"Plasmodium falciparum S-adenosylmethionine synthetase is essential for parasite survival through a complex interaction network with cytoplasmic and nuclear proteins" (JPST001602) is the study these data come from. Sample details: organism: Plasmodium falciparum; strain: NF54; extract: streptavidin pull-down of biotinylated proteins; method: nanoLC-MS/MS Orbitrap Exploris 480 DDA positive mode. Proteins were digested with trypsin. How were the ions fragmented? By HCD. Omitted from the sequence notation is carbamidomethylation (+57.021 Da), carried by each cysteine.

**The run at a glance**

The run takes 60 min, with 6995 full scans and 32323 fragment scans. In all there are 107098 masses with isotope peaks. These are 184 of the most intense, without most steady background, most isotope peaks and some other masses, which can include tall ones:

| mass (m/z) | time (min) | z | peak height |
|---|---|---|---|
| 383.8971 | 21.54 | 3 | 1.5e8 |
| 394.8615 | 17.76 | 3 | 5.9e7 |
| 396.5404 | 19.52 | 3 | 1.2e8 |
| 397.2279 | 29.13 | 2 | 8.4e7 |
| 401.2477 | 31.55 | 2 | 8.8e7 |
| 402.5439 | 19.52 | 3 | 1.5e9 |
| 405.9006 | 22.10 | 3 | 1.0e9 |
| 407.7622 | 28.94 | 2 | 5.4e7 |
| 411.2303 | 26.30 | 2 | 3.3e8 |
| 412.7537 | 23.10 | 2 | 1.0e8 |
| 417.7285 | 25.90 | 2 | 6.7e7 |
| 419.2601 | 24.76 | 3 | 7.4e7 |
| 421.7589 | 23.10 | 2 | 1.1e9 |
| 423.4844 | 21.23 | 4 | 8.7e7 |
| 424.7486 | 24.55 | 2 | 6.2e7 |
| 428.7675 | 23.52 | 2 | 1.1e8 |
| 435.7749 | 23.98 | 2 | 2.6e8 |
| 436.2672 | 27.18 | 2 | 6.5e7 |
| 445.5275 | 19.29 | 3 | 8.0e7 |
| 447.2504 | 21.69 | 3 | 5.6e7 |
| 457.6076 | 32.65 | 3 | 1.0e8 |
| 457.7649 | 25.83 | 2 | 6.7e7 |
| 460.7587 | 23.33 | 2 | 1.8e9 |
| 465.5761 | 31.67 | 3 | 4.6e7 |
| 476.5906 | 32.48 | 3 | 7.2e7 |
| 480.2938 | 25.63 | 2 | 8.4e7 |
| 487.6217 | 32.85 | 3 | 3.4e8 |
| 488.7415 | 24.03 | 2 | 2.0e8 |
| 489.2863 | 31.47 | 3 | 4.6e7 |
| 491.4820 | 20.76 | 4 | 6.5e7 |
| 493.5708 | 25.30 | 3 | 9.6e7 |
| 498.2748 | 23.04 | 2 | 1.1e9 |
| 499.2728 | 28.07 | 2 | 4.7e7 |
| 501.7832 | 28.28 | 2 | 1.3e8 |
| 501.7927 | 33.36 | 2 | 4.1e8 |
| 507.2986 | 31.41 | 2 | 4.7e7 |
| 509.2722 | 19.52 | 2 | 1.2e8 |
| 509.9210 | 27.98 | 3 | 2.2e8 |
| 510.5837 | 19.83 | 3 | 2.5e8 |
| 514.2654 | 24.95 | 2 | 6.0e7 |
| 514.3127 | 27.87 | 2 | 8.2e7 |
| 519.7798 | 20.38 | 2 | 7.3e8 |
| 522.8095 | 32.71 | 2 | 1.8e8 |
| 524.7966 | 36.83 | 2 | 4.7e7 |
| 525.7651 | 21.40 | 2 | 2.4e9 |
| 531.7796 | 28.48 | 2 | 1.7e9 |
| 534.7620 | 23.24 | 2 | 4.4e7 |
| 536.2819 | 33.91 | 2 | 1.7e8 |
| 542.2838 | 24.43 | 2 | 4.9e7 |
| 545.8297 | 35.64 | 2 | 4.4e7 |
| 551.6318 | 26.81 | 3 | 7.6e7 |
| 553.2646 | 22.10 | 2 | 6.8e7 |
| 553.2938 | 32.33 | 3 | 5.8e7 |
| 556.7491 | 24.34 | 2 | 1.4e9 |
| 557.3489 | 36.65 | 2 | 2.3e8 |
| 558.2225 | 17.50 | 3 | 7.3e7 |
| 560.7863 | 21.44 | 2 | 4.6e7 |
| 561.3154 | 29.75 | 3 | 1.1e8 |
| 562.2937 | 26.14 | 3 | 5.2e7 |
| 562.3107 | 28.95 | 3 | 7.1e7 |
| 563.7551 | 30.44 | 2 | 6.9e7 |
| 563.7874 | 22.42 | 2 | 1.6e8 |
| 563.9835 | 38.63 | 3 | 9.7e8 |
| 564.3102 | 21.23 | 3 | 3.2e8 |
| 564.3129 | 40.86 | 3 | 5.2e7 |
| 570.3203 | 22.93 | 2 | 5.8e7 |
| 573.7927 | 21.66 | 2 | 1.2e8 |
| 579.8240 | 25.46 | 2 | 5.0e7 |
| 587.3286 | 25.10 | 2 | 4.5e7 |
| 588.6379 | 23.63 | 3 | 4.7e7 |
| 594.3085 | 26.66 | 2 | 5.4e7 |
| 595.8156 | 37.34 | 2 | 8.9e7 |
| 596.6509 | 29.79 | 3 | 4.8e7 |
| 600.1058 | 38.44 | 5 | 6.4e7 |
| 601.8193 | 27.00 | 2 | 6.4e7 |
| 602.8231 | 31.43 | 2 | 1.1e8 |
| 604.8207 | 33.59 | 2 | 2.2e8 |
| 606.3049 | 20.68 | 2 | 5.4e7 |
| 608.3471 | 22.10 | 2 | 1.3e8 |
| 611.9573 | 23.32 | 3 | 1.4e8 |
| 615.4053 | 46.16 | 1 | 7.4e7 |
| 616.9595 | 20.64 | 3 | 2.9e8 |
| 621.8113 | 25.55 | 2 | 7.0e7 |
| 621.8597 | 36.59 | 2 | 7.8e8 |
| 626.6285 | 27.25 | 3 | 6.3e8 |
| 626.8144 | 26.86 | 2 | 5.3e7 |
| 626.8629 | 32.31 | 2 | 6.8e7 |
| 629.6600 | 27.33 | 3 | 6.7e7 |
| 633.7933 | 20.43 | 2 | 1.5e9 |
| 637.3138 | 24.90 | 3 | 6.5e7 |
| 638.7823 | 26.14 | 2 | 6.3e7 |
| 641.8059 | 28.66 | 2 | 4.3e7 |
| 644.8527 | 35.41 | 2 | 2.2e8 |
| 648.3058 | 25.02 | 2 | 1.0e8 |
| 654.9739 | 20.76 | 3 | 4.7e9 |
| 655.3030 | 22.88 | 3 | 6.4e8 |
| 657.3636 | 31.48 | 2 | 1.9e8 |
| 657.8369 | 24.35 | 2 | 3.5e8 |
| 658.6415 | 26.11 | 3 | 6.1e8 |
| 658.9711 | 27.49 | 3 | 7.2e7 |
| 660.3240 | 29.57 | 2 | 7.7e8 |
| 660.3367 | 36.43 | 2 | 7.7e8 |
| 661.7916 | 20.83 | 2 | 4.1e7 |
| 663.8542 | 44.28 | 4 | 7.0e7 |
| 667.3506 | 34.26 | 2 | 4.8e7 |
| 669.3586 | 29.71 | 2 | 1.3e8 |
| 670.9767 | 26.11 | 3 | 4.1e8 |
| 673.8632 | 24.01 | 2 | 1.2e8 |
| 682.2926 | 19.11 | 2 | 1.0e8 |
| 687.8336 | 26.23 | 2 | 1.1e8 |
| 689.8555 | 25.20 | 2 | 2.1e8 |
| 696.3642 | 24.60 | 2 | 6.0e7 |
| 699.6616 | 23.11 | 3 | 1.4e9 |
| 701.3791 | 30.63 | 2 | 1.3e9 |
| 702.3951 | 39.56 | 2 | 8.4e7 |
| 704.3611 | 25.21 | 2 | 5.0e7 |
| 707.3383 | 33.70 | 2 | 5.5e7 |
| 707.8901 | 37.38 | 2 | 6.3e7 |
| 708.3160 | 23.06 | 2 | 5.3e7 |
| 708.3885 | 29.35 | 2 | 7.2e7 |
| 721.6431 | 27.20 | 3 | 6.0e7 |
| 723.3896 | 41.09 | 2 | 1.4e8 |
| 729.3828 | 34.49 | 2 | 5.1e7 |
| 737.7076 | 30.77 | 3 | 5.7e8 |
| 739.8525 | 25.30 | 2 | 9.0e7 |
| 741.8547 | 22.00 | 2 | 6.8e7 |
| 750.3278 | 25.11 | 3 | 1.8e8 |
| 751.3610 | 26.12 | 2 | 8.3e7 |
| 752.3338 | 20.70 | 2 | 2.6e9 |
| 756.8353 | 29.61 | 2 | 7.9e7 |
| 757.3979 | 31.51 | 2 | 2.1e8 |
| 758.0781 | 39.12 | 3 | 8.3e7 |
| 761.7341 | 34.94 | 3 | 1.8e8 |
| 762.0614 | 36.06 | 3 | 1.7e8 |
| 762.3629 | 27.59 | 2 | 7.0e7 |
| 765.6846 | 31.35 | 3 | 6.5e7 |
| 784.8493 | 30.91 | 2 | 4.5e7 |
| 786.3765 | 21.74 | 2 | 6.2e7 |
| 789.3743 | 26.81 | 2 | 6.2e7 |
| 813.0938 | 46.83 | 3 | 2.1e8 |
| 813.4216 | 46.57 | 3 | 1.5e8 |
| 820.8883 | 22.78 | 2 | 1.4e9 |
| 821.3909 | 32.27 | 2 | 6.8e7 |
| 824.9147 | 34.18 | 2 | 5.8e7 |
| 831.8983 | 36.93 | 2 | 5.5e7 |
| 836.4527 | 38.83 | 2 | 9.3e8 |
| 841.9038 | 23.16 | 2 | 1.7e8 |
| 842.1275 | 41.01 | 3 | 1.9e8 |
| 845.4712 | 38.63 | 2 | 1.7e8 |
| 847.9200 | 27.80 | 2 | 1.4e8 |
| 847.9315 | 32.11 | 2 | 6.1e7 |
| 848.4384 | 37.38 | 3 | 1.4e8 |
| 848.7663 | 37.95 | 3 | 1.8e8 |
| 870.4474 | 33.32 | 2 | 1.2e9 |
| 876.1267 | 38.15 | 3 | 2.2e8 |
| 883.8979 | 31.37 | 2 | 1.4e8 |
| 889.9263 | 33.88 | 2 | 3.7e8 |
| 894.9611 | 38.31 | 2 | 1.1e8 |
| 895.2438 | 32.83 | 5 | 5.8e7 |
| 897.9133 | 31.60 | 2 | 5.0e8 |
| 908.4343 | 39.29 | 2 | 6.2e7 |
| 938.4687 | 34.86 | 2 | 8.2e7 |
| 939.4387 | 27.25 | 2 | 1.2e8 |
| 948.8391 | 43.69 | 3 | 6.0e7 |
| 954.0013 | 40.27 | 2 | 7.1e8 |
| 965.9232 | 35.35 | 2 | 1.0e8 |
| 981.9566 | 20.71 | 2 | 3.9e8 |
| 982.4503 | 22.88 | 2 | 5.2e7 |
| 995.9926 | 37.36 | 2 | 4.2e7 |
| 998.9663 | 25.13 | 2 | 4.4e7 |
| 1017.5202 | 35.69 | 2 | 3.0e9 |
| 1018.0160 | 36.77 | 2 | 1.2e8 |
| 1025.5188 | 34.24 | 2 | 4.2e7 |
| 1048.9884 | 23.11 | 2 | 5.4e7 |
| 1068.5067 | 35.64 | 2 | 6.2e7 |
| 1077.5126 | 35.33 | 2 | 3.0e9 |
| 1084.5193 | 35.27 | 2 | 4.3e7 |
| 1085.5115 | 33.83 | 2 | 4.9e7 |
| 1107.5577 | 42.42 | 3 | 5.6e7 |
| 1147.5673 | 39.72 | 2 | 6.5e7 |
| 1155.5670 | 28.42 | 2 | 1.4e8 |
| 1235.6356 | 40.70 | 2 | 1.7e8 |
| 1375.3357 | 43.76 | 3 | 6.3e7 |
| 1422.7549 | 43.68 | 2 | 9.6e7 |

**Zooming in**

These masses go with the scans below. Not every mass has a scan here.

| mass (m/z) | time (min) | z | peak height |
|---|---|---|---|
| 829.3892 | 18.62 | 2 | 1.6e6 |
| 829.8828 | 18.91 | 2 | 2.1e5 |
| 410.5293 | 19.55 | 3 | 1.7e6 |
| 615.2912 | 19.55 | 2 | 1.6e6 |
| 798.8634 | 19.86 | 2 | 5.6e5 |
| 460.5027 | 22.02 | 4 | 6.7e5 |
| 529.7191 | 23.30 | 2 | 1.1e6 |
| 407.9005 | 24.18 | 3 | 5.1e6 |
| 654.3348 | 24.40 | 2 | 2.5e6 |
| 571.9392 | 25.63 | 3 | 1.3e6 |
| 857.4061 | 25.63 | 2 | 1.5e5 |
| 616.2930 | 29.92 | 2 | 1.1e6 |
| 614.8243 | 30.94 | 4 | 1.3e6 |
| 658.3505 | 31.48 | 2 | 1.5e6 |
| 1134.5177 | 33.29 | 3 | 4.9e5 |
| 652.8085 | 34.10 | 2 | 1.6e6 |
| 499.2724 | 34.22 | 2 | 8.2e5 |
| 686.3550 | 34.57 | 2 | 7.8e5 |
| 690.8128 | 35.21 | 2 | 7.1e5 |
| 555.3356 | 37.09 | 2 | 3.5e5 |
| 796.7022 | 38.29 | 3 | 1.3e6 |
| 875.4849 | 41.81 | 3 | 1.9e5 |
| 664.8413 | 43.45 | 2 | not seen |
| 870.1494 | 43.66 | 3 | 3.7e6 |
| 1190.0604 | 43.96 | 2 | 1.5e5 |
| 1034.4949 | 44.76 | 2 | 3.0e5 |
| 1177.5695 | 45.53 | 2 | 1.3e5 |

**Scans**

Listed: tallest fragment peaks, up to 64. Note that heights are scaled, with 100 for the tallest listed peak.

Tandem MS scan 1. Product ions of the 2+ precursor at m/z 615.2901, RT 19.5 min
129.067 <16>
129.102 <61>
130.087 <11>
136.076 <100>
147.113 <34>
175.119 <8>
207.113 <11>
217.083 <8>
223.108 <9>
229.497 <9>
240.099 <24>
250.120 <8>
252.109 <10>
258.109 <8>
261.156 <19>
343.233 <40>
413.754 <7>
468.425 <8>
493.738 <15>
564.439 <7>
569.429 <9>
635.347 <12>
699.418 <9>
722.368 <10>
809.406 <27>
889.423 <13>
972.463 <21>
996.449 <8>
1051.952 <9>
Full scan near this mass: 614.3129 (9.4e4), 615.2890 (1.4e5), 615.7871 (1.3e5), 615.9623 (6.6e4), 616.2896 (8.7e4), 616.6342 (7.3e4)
Ions assigned:
ion	m/z
y1 +K	147.11
y3 +PV	343.23
y5 +YE	635.35
y6 +S	722.37
y7 +S	809.41
y8 +Y	972.46
b2 +EQ	258.11
y1-H2O	129.10
y1-NH3	130.09
b2-H2O	240.10
immonium Y	136.08
Candidates, best first:
  EQYSSYEPVK [99%]

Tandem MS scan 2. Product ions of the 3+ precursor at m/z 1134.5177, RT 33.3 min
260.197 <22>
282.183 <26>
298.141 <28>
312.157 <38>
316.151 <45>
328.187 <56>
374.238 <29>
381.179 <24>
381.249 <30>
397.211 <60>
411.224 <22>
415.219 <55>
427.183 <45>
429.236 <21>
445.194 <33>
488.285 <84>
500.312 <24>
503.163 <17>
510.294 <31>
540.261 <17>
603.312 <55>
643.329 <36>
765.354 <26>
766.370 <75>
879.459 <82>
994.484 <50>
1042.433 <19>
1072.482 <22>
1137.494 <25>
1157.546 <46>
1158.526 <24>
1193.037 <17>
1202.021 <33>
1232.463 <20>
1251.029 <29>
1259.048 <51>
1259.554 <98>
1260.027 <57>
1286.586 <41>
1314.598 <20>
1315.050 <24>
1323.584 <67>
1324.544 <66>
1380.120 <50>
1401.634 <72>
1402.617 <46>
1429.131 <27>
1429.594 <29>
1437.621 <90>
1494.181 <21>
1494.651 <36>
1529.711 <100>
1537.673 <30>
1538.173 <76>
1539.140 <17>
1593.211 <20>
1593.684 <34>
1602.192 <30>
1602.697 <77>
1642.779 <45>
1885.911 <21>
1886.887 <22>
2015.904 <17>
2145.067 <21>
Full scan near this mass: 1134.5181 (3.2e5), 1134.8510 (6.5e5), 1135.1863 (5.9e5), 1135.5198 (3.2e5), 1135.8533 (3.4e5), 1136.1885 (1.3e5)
Ions assigned:
ion	m/z
y2 +LK	260.20
y3 +N	374.24
y4 +N	488.29
y5 +D	603.31
y6 +Y	766.37
y7 +L	879.46
y8 +D	994.48
y9 +Y	1157.55
y10 +E	1286.59
y11 +D	1401.63
y12 +K	1529.71
y12^2	765.35
y13 +I	1642.78
y15 +NE	1885.91
y17^2 +EE	1072.48
y20^2 +DEE	1259.05
y21^2 +E	1323.58
y22^2 +L	1380.12
y23^2 +D	1437.62
y24^2 +L	1494.18
y25^2 +S	1537.67
y26^2 +E	1602.19
b3 +VVE	328.19
b4 +S	415.22
b6 +LD	643.33
y19-NH3^2	1193.04
y21-NH3^2	1315.05
y23-NH3^2	1429.13
y26-H2O^2	1593.21
y26-NH3^2	1593.68
b4-H2O	397.21
b5-H2O	510.29
internal VES-H2O	298.14
internal VES	316.15
internal VESL	429.24
internal ESLD	445.19
internal EDEE	503.16
y20^2 isotope	1259.55
y25^2 isotope	1538.17
y26^2 isotope	1602.70
Candidates, best first:
  VVESLDLEDEEEENEIKDEYDLYDNNLK [99%]

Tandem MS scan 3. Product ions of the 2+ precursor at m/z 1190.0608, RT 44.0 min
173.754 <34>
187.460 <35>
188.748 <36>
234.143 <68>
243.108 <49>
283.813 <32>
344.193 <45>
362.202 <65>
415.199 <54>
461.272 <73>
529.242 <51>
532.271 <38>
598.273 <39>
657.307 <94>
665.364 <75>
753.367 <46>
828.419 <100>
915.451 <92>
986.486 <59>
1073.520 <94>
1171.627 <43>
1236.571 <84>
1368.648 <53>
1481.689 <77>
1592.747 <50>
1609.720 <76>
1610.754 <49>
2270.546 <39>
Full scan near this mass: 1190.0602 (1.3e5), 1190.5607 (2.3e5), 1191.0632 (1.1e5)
Ions assigned:
ion	m/z
y2 +SK	234.14
y3 +Q	362.20
y4 +V	461.27
y6 +GF	665.36
y7 +Y	828.42
y8 +S	915.45
y9 +A	986.49
y10 +S	1073.52
y11 +Y	1236.57
y13 +NM	1481.69
y14 +Q	1609.72
b3 +DLW	415.20
b4 +N	529.24
b5 +Q	657.31
y3-H2O	344.19
b6-NH3	753.37
internal NQ	243.11
Candidates, best first:
  DLWNQIQNMYSASYGFVQSK [99%]

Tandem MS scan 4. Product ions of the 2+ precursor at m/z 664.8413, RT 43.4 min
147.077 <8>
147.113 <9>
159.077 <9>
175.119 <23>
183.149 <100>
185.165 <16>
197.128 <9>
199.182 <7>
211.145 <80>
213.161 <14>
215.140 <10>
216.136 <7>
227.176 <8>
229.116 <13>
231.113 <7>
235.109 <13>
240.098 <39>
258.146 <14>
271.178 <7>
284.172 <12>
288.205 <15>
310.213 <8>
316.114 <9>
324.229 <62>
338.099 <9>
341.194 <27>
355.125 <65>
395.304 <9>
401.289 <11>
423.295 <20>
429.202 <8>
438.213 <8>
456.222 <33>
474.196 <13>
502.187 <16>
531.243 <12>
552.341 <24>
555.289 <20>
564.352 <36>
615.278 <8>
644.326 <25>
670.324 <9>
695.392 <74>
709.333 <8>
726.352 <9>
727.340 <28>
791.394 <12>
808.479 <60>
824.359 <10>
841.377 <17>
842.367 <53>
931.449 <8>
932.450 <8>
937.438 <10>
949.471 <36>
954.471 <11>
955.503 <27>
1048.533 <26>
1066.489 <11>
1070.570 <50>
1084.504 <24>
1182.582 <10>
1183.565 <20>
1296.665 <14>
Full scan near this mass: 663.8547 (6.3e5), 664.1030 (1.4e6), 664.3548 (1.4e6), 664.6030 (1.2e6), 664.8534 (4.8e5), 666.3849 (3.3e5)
Ions assigned:
ion	m/z
y1 +R	175.12
y2 +L	288.21
y3 +I	401.29
y4 +Y	564.35
y5 +M	695.39
y6 +L	808.48
y8 +DF	1070.57
y2-NH3	271.18
b2-H2O	240.10
b3-H2O	355.13
b5-H2O	615.28
Candidates, best first:
  EQDFLMYILR at M+1 [99%]

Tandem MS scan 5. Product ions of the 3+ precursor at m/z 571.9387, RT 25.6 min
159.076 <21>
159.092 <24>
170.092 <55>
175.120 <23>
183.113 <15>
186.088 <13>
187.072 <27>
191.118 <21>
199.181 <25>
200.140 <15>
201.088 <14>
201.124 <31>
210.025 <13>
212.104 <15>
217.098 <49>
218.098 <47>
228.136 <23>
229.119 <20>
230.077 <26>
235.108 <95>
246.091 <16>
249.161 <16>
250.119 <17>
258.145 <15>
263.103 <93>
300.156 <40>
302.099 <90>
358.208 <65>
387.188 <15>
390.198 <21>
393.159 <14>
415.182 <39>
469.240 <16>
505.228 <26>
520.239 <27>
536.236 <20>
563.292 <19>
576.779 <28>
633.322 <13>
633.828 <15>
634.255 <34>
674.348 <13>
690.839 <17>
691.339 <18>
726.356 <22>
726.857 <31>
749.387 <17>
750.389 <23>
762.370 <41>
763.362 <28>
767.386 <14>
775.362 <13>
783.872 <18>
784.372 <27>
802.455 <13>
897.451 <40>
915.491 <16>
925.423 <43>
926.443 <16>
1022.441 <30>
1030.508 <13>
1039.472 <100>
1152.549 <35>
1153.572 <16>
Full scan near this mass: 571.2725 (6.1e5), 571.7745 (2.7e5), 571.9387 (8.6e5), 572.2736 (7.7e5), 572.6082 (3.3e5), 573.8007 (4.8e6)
Ions assigned:
ion	m/z
y3 +NEK	390.20
y4 +D	505.23
y6 +KE	762.37
y7 +Y	925.42
y8 +N	1039.47
y8^2	520.24
y9 +I	1152.55
y9^2	576.78
y10^2 +L	633.32
y11^2 +D	690.84
y12^2 +A	726.36
y13^2 +D	783.87
b2 +FD	263.10
y2-H2O	258.15
y8-NH3	1022.44
y13-NH3^2	775.36
a2	235.11
internal ADL	300.16
internal DAD	302.10
internal DADL	415.18
internal YKED	536.24
y10^2 isotope	633.83
y11^2 isotope	691.34
y12^2 isotope	726.86
y13^2 isotope	784.37
Candidates, best first:
  FDADLINYKEDNEK [99%]

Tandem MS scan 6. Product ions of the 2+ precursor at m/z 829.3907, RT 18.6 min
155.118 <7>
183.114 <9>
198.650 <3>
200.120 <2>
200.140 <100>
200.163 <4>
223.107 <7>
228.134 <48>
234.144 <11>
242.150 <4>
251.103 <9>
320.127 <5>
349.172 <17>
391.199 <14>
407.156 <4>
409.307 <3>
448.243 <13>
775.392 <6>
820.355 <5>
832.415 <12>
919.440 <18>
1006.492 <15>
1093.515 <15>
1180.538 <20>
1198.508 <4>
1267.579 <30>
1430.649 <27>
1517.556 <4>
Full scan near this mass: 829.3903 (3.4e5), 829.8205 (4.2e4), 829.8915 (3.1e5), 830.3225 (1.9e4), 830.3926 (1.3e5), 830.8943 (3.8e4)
Ions assigned:
ion	m/z
y2 +SK	234.14
y3 +D	349.17
y4 +V	448.24
y7 +NNV	775.39
y8 +G	832.42
y9 +S	919.44
y10 +S	1006.49
y11 +S	1093.52
y12 +S	1180.54
y13 +S	1267.58
y14 +Y	1430.65
b2 +NI	228.13
b3 +Y	391.20
a2	200.14
internal YS-CO	223.11
internal YS	251.10
Candidates, best first:
  NIYSSSSSGNNVVDSK [99%]

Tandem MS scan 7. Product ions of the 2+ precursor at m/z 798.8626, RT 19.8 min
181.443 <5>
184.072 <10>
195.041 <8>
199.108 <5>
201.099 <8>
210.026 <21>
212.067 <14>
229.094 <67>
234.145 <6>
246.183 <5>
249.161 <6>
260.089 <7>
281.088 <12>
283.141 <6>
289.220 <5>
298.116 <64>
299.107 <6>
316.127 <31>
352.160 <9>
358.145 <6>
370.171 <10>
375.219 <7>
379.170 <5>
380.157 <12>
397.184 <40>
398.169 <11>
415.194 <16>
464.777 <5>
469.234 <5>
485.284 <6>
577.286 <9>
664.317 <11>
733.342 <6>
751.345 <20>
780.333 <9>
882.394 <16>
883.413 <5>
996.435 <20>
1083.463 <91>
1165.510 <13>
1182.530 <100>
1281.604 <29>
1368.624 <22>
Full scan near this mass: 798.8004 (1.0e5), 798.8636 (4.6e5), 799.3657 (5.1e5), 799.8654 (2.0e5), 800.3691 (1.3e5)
Ions assigned:
ion	m/z
y2 +VK	246.18
y3 +E	375.22
y5 +SD	577.29
y6 +S	664.32
y7 +S	751.35
y8 +M	882.39
y9 +N	996.44
y10 +S	1083.46
y11 +V	1182.53
y12 +V	1281.60
y13 +S	1368.62
b2 +NN	229.09
b3 +S	316.13
b4 +V	415.19
y7-H2O	733.34
y11-NH3	1165.51
b2-NH3	212.07
b3-H2O	298.12
b4-H2O	397.18
b4-NH3	398.17
a2	201.10
Candidates, best first:
  NNSVVSNMSSSDEVK [99%]

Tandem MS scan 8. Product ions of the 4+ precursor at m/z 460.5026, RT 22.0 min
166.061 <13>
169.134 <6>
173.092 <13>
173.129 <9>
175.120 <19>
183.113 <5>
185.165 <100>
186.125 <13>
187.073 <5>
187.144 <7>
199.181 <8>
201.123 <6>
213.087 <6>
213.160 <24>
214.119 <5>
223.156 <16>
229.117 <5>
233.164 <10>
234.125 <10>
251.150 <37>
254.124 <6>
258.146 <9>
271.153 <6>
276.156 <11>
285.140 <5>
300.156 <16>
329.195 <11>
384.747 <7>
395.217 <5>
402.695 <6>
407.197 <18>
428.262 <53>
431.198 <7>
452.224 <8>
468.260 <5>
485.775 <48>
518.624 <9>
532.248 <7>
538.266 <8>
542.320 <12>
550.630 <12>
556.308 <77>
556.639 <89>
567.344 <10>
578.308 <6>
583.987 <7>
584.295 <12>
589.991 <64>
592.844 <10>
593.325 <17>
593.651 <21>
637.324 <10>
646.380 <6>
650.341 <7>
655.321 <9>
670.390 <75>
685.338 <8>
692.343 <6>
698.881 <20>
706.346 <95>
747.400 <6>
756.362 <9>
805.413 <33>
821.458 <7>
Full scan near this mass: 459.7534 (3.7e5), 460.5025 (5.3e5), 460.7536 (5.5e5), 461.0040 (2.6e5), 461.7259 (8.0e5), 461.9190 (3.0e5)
Ions assigned:
ion	m/z
y1 +R	175.12
y3 +PG	329.20
y7^2	384.75
y8^2 +S	428.26
y9^2 +D	485.78
y10^2 +L	542.32
y11^2 +T	592.84
y13^2 +PD	698.88
y15^3 +NR	556.31
y16^3 +T	589.99
b2 +AT	173.09
b6	655.32
b7 +T	756.36
y5-NH3	567.34
b14-NH3^2	747.40
y15^3 isotope	556.64
Candidates, best first:
  ATNRPDTLDSALVRPGR [99%]

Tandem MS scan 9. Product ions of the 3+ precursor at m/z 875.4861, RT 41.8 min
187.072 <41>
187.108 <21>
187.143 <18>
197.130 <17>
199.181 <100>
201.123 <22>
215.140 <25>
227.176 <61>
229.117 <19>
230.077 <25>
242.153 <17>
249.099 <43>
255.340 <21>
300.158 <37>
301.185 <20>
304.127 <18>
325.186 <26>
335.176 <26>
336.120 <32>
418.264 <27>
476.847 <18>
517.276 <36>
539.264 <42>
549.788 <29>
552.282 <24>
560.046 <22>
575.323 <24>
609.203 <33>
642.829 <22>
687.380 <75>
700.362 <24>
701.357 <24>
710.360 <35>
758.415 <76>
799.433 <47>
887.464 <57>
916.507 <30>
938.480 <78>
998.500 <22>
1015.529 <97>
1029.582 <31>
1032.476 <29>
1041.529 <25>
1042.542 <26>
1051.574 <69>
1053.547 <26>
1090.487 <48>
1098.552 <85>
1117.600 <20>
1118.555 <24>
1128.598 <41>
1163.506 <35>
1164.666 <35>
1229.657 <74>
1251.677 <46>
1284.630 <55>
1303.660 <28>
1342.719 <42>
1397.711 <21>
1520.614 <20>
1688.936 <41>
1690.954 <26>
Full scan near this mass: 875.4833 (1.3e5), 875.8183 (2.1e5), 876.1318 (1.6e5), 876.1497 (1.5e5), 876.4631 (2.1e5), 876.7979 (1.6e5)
Ions assigned:
ion	m/z
y4	418.26
y6 +EY	710.36
y8 +DL	938.48
y9 +I	1051.57
y10 +L	1164.67
y11 +S	1251.68
y15	1688.94
b2 +IL	227.18
b9^2	517.28
b12^2 +INI	687.38
y4-NH3^2	201.12
y20-NH3^2	1117.60
b9-H2O	1015.53
b10-H2O	1128.60
a2	199.18
internal PIN	325.19
internal GYD	336.12
Candidates, best first:
  ILM[Oxidation]GYDVKPINISLIDLEYTAVK [90%]
Looks chimeric with: RVEESVVNQGWITLQEAGINLDR, charge 3, m/z 876.13; its peaks: b6 700.36, y7 758.42, b7 799.43, y8 887.46, b9 1041.53, b10 1098.55, b11 1284.63, b12 1397.71

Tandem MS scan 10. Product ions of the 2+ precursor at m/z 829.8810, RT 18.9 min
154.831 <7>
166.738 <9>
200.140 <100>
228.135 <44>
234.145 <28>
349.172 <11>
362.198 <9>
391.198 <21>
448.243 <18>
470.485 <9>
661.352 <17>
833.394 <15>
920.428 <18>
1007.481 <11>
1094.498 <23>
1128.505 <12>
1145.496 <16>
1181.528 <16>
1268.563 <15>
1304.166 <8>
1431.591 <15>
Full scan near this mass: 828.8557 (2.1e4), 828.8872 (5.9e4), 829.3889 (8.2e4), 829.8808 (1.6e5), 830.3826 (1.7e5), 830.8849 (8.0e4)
Compared with scan 6, the neutral mass is about 0.98 Da heavier. Recurring here: that scan's b2, b3, y2, y3 and y4. Moved by the same mass: that scan's y8 to 833.39, y9 to 920.43, y11 to 1094.50, y12 to 1181.53, y13 to 1268.56.
Ions assigned:
ion	m/z
y2 +SK	234.15
y3 +D	349.17
y4 +V	448.24
y6 +NV	661.35
y8 +GN[Deamidated]	833.39
y9 +S	920.43
y11 +SS	1094.50
y12 +S	1181.53
y13 +S	1268.56
b2 +NI	228.14
b3 +Y	391.20
a2	200.14
Candidates, best first:
  NIYSSSSSGN[Deamidated]NVVDSK [90%]
  NIYSSSSSGNN[Deamidated]VVDSK [5%]

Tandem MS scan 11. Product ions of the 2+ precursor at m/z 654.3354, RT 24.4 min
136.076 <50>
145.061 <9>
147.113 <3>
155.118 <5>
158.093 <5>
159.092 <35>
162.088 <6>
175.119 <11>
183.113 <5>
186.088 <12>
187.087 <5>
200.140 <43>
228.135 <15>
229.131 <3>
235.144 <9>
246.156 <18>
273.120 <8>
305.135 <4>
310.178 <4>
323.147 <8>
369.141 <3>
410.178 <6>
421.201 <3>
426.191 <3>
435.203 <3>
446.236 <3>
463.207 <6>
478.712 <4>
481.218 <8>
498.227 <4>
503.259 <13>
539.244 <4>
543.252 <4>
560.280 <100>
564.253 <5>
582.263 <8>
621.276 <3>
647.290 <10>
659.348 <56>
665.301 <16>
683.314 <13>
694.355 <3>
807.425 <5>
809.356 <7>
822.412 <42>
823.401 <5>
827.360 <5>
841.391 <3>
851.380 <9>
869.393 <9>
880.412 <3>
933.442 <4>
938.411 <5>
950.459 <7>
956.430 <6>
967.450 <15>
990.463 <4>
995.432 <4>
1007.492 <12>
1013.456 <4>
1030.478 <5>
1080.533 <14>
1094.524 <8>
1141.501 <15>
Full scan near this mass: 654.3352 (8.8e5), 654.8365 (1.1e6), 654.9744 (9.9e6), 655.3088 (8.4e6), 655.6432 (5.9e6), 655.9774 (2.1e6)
Ions assigned:
ion	m/z
y1 +K	147.11
y2 +Y	310.18
y4 +ND	539.24
y7 +NNI	880.41
y8 +S	967.45
y9 +I	1080.53
b2 +NI	228.14
a2	200.14
immonium Y	136.08
Candidates, best first:
  NIISNNINDYK [99%]
Looks chimeric with: NAHSATTWSGQYVGGAEAR, charge 3, m/z 654.98; its peaks: y1 175.12, b2 186.09, y2 246.16, b3 323.15, b4 410.18, y4 446.24, b5 481.22, y5 503.26, y6 560.28, b6 582.26, y7 659.35, b7 683.31, y8 822.41, b8 869.39, b9 956.43, y10 1007.49, y11 1094.52, b11 1141.50

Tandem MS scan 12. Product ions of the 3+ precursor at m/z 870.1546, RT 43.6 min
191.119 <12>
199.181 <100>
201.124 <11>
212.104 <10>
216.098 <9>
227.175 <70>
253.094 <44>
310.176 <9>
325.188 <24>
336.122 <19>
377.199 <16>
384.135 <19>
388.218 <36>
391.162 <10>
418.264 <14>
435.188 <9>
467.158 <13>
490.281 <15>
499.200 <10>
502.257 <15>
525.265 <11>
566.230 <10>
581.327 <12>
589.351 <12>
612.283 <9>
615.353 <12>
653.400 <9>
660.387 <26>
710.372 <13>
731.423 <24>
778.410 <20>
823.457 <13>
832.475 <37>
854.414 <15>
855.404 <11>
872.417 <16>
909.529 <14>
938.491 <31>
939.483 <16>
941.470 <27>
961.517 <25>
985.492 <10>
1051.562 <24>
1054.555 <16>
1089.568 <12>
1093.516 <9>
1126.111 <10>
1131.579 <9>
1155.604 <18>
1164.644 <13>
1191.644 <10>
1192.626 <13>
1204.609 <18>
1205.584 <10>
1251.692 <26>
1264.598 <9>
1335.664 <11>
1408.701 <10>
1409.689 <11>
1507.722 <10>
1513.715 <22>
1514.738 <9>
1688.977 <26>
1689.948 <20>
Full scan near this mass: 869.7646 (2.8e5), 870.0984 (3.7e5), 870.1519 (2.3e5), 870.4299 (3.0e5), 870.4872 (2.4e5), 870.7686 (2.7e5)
Against scan 9, this peptide measures about 15.99 Da lighter. Recurring here: that scan's b2, y4, y6, y8, y9, y10 and y11.
Ions assigned:
ion	m/z
y4	418.26
y5 +Y	581.33
y6 +E	710.37
y7 +L	823.46
y8 +D	938.49
y9 +I	1051.56
y10 +L	1164.64
y11 +S	1251.69
y15	1688.98
y20^2	1126.11
y21^2 +M	1191.64
b2 +IL	227.18
y4-NH3^2	201.12
a2	199.18
internal PIN	325.19
internal GYD	336.12
internal GYDV	435.19
internal MGYD	467.16
Candidates, best first:
  ILMGYDVKPINISLIDLEYTAVK [99%]
Looks chimeric with: LLDNETLYYLNPSGK, charge 2, m/z 870.45; its peaks: y4 388.22, y7 778.41, y8 941.47, y9 1054.56, y10 1155.60, y13 1513.72

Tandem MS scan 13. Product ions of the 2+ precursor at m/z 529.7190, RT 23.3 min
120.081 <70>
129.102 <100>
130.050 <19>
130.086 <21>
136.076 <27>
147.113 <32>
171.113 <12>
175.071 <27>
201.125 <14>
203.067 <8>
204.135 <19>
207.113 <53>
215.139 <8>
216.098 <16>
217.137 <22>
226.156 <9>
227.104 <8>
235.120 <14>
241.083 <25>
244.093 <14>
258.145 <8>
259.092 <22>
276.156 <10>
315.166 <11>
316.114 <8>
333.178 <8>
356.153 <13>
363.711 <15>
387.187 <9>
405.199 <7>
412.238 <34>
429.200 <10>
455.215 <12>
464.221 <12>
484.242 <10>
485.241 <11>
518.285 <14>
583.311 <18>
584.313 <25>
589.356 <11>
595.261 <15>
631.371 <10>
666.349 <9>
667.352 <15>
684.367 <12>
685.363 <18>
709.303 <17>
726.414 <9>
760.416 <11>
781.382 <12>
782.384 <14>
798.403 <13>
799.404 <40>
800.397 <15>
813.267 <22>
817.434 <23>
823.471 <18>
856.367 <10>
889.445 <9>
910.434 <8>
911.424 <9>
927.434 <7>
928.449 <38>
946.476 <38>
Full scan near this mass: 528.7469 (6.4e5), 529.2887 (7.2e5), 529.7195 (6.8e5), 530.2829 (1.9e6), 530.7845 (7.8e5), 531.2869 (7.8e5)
Ions assigned:
ion	m/z
y1 +K	147.11
y2 +G	204.14
y3 +E	333.18
y4 +M	464.22
y5 +M	595.26
y6 +N	709.30
y7 +F	856.37
b2 +DS	203.07
y1-H2O	129.10
y1-NH3	130.09
y3-H2O	315.17
a2	175.07
immonium F	120.08
Candidates, best first:
  DSFNMMEGK [99%]

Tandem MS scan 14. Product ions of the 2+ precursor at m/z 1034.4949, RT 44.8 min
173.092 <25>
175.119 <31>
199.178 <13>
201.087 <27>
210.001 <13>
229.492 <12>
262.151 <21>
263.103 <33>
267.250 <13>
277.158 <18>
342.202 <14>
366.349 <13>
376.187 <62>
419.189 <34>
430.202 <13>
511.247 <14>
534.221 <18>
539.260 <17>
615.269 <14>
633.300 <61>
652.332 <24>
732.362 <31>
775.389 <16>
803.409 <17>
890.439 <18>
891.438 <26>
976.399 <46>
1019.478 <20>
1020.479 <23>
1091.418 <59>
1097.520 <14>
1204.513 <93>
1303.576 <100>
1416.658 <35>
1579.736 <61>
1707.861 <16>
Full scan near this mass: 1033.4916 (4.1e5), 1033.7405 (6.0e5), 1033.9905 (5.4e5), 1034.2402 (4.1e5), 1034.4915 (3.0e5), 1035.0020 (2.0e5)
Ions assigned:
ion	m/z
y1 +R	175.12
y3 +ED	419.19
y4 +D	534.22
y8	976.40
y9 +D	1091.42
y10 +I	1204.51
y11 +V	1303.58
y12 +L	1416.66
y13 +Y	1579.74
b2 +FD	263.10
b3 +L	376.19
b5 +IY	652.33
internal DLI	342.20
Candidates, best first:
  FDLIYLVIDQANEDEDR [90%]

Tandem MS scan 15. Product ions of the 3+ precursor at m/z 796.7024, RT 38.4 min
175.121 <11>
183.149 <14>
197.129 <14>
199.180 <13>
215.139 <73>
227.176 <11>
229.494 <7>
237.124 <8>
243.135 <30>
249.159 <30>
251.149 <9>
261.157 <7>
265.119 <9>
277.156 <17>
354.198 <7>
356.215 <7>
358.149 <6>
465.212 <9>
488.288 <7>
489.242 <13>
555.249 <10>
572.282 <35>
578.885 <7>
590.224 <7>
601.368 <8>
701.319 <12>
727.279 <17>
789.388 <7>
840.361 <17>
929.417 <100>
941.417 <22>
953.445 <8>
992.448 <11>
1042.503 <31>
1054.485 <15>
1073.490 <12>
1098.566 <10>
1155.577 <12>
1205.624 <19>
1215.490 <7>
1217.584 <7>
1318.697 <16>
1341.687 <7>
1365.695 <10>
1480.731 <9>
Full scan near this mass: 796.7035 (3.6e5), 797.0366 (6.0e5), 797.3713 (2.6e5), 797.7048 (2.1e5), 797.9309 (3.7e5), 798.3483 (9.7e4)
Ions assigned:
ion	m/z
y1 +R	175.12
y5	572.28
y6 +E	701.32
y8 +PM	929.42
y8^2	465.21
y9 +L	1042.50
y10 +L	1155.58
y16^2	941.42
y18^2 +YT	1073.49
b2 +EL	243.14
y5-NH3	555.25
b4-H2O	489.24
b10-H2O	1215.49
a2	215.14
internal LL-CO	199.18
internal LL	227.18
internal YT-CO	237.12
internal LY-CO	249.16
internal HL	251.15
internal YT	265.12
internal LY	277.16
Candidates, best first:
  ELYTLDDMDHLLPMEPGNER [90%]

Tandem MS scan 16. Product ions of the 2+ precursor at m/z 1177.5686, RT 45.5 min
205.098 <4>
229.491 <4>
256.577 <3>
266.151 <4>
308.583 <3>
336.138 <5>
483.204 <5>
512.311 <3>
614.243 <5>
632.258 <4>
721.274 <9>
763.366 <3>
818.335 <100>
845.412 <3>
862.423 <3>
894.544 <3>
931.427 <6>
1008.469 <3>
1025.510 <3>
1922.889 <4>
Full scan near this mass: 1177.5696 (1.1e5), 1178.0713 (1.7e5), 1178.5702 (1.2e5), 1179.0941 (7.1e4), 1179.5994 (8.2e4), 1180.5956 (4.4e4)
Ions assigned:
ion	m/z
y1 +W	205.10
y2 +M	336.14
y6	721.27
y7 +P	818.34
y8 +L	931.43
b7	763.37
b8 +V	862.42
b9 +Y	1025.51
y17-H2O	1922.89
b8-NH3	845.41
b9-NH3	1008.47
internal PPA	266.15
internal PPAGC	483.20
internal PSTLL	512.31
internal PPAGCM	614.24
Candidates, best first:
  VLNSADYVYPSTLLPPAGCMW [90%]

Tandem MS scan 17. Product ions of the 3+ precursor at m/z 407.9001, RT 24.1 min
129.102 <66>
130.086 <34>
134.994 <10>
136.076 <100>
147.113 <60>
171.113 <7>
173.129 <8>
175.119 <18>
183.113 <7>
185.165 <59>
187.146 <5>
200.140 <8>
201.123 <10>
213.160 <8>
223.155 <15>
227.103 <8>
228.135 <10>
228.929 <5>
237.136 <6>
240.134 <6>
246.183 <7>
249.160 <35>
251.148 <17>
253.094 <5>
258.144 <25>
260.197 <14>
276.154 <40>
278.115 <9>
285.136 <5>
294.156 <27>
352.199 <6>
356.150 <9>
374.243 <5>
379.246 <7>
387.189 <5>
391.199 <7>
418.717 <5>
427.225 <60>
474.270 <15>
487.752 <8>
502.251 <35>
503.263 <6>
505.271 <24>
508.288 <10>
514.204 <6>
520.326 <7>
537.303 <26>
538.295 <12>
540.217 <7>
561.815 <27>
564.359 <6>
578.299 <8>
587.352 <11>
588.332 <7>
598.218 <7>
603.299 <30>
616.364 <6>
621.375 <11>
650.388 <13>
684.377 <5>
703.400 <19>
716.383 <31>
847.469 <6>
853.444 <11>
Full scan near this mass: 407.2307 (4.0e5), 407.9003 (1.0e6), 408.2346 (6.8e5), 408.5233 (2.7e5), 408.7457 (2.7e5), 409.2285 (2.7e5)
Ions assigned: -
Candidates, best first: none found

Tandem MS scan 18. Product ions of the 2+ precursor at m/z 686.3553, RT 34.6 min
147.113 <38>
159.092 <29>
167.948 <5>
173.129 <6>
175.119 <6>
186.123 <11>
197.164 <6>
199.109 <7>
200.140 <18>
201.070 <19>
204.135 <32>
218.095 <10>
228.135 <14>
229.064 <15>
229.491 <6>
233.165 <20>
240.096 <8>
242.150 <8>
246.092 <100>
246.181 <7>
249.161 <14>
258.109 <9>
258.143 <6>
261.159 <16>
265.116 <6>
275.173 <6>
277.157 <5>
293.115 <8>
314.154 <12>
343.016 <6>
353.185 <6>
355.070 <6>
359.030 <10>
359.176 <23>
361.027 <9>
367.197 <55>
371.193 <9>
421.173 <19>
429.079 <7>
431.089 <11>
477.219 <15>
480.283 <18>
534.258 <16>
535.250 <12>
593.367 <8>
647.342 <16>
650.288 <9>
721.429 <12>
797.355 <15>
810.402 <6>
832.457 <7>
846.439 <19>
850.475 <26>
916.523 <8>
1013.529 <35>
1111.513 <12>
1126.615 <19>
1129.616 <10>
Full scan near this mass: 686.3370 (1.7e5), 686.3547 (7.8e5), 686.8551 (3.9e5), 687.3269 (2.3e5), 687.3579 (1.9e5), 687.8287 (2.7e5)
Ions assigned:
ion	m/z
y1 +K	147.11
y2 +G	204.14
y3 +Y	367.20
y4 +I	480.28
y5 +I	593.37
y6 +Q	721.43
y7 +E	850.48
y8 +Y	1013.53
y9 +L	1126.62
b2 +MN	246.09
b3 +L	359.18
y2-H2O	186.12
y7-H2O	832.46
b2-NH3	229.06
a2	218.10
internal NL-CO	200.14
internal NL	228.14
internal EQ-H2O	240.10
internal QI	242.15
internal LY-CO	249.16
internal EQ	258.11
internal YE-CO	265.12
internal LY	277.16
internal YE	293.12
internal EQI-H2O	353.19
internal EQI	371.19
internal YEQ	421.17
internal LYEQ	534.26
Candidates, best first:
  MNLYEQIIYGK [99%]

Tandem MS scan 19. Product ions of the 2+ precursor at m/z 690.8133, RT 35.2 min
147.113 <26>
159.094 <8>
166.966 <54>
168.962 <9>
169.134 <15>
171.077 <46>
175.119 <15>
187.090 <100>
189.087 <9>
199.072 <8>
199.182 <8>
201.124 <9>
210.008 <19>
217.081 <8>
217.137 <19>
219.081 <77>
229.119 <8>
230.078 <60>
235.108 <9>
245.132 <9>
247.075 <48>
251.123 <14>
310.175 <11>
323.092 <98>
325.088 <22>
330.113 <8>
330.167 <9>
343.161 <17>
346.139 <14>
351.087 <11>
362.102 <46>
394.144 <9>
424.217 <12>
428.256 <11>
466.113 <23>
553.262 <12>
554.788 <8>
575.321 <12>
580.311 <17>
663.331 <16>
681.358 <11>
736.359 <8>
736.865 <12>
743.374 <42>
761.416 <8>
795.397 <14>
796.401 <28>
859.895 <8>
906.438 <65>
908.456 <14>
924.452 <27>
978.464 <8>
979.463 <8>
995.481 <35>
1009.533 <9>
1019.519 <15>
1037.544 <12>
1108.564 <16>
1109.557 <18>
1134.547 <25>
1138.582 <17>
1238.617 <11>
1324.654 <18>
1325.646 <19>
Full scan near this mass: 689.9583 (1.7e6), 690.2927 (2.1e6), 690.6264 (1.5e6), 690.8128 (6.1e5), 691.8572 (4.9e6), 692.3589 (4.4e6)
Ions assigned:
ion	m/z
y1 +R	175.12
y4 +YIE	580.31
y5 +Y	743.37
y6 +Y	906.44
y7 +L	1019.52
y8 +D	1134.55
b2 +DM	247.08
b3 +D	362.10
a2	219.08
Candidates, best first:
  DMDLYYYIER [99%]

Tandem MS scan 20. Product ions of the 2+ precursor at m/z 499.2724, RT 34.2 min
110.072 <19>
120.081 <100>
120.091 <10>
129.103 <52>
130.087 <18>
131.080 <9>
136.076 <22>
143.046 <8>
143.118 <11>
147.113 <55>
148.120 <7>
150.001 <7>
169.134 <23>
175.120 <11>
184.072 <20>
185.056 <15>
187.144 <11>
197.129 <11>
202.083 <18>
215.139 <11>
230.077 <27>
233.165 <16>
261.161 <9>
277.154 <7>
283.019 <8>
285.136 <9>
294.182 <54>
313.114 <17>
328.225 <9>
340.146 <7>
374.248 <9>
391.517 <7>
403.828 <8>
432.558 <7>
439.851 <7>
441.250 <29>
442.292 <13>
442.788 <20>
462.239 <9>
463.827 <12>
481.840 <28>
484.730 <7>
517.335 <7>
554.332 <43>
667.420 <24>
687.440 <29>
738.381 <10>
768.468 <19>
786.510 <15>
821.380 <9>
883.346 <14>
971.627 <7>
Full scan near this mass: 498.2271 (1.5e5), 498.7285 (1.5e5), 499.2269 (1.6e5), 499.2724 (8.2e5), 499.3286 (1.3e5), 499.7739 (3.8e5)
Ions assigned:
ion	m/z
y1 +K	147.11
y2 +F	294.18
y3 +F	441.25
y4 +L	554.33
y5 +I	667.42
y6 +T	768.47
b2 +ND	230.08
y1-H2O	129.10
y1-NH3	130.09
y2-NH3	277.15
b3-H2O	313.11
a2	202.08
internal TI-CO	187.14
internal TI-H2O	197.13
internal TI	215.14
internal LF-CO	233.17
internal LF	261.16
internal TIL	328.23
immonium F	120.08
Candidates, best first:
  NDTILFFK [99%]

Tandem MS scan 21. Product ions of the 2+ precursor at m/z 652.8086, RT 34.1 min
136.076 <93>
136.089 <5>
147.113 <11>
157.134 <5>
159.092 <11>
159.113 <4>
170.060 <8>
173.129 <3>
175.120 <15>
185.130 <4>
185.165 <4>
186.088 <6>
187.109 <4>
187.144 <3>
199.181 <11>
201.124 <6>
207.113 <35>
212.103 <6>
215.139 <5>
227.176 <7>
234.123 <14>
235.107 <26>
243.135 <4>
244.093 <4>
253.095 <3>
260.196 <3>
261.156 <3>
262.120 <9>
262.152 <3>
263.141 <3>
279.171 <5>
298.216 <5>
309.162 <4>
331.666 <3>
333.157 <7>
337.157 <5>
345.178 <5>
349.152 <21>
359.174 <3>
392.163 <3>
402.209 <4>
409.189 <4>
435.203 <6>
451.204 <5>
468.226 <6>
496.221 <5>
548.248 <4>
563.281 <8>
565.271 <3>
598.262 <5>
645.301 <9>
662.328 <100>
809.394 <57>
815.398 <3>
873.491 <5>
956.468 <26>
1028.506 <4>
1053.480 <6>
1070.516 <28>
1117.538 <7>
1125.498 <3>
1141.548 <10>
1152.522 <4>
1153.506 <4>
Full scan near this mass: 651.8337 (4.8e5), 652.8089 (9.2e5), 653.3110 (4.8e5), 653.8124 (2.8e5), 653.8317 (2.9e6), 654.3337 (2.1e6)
Ions assigned:
ion	m/z
y1 +R	175.12
y4 +NFE	565.27
y5 +P	662.33
y5^2	331.67
y6 +F	809.39
y7 +F	956.47
y8 +N	1070.52
y9 +A	1141.55
b2 +YA	235.11
b3 +N	349.15
b4 +F	496.22
y4-NH3	548.25
y5-NH3	645.30
y8-NH3	1053.48
a2	207.11
a4	468.23
internal AN	186.09
internal PN	212.10
internal NF-CO	234.12
internal NF	262.12
internal ANF	333.16
internal FPN	359.17
internal NFF	409.19
immonium Y	136.08
Candidates, best first:
  YANFFPNFER [99%]

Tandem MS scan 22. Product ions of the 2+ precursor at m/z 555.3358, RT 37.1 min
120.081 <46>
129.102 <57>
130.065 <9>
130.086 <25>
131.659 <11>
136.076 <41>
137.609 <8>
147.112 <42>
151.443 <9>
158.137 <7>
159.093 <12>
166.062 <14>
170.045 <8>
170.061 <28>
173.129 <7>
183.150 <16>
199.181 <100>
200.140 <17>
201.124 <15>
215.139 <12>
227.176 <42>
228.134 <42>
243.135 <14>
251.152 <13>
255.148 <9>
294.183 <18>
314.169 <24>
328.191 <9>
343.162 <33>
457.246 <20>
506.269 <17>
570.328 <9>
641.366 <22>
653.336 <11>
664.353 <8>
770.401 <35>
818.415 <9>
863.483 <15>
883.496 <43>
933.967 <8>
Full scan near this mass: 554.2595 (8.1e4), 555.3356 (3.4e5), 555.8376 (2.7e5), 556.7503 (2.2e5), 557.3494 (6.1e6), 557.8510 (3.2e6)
Ions assigned:
ion	m/z
y1 +K	147.11
y2 +F	294.18
y3 +Y	457.25
y4 +I	570.33
y5 +A	641.37
y6 +E	770.40
y7 +I	883.50
b2 +IL	227.18
y1-H2O	129.10
y1-NH3	130.09
a2	199.18
internal IE-CO	215.14
internal IE	243.14
internal IEA	314.17
immonium F	120.08
immonium Y	136.08
Candidates, best first:
  ILIEAIYFK [99%]

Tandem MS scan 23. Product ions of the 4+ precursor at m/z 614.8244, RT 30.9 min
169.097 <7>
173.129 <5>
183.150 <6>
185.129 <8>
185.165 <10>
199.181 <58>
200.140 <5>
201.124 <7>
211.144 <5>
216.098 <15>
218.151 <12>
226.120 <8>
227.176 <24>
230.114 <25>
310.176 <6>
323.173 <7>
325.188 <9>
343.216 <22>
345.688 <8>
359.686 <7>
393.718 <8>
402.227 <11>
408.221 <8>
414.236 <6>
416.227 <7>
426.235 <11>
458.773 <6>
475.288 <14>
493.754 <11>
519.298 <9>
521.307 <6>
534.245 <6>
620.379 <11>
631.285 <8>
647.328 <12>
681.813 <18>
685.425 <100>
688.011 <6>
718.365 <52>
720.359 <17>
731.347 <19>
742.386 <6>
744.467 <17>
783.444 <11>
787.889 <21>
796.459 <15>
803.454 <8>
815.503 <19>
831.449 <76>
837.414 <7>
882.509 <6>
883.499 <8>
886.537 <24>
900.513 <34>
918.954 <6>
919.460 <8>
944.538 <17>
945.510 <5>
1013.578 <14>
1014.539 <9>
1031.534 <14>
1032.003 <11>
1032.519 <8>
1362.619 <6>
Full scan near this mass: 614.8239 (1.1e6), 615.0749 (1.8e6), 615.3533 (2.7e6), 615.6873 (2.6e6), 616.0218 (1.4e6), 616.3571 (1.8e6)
Ions assigned:
ion	m/z
y2 +AK	218.15
y5 +LGM	519.30
y11^2	631.29
y12 +T	1362.62
y12^2	681.81
y13^2 +V	731.35
y14^2 +I	787.89
y15^2 +V	837.41
y16^2 +Y	918.95
y18^3 +PQ	688.01
y19^3 +P	720.36
b2 +LI	227.18
b6	620.38
b7 +Y	783.44
b8 +V	882.51
y2-H2O	200.14
y2-NH3	201.12
a2	199.18
internal PPQ	323.17
internal KDLG	414.24
y16^2 isotope	919.46
Candidates, best first:
  LIAPPQYVIVTSCHDKDLGMAK [99%]
Looks chimeric with: GGGPQHLAILSQPINTIK, charge 3, m/z 615.35; its peaks: y4 475.29, b6 534.25, b7 647.33, y6 685.43, b8 718.37, b9 831.45, y8 900.51, b10 944.54

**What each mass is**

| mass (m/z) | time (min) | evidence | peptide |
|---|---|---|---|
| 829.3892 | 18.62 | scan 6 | NIYSSSSSGNNVVDSK |
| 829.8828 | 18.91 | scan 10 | NIYSSSSSGN[Deamidated]NVVDSK (site uncertain) |
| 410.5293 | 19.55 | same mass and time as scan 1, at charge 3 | EQYSSYEPVK |
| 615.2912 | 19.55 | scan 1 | EQYSSYEPVK |
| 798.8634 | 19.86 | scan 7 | NNSVVSNMSSSDEVK |
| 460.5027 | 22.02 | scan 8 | ATNRPDTLDSALVRPGR |
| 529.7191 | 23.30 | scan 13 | DSFNMMEGK |
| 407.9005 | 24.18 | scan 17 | unassigned |
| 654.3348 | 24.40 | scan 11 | NIISNNINDYK |
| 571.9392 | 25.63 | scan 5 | FDADLINYKEDNEK |
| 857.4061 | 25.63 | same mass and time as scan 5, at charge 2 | FDADLINYKEDNEK |
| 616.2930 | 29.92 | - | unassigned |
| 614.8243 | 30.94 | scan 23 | LIAPPQYVIVTSCHDKDLGMAK |
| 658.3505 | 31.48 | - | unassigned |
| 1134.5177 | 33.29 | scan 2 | VVESLDLEDEEEENEIKDEYDLYDNNLK |
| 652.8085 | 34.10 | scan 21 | YANFFPNFER |
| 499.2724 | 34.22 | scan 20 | NDTILFFK |
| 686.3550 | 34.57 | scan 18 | MNLYEQIIYGK |
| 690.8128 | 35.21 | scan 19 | DMDLYYYIER |
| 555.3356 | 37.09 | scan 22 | ILIEAIYFK |
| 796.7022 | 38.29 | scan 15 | ELYTLDDMDHLLPMEPGNER |
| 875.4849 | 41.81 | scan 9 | ILM[Oxidation]GYDVKPINISLIDLEYTAVK |
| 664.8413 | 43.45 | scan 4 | EQDFLMYILR at M+1 |
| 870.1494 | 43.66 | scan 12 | ILMGYDVKPINISLIDLEYTAVK |
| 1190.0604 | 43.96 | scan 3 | DLWNQIQNMYSASYGFVQSK |
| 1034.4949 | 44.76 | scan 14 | FDLIYLVIDQANEDEDR |
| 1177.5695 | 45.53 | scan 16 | VLNSADYVYPSTLLPPAGCMW |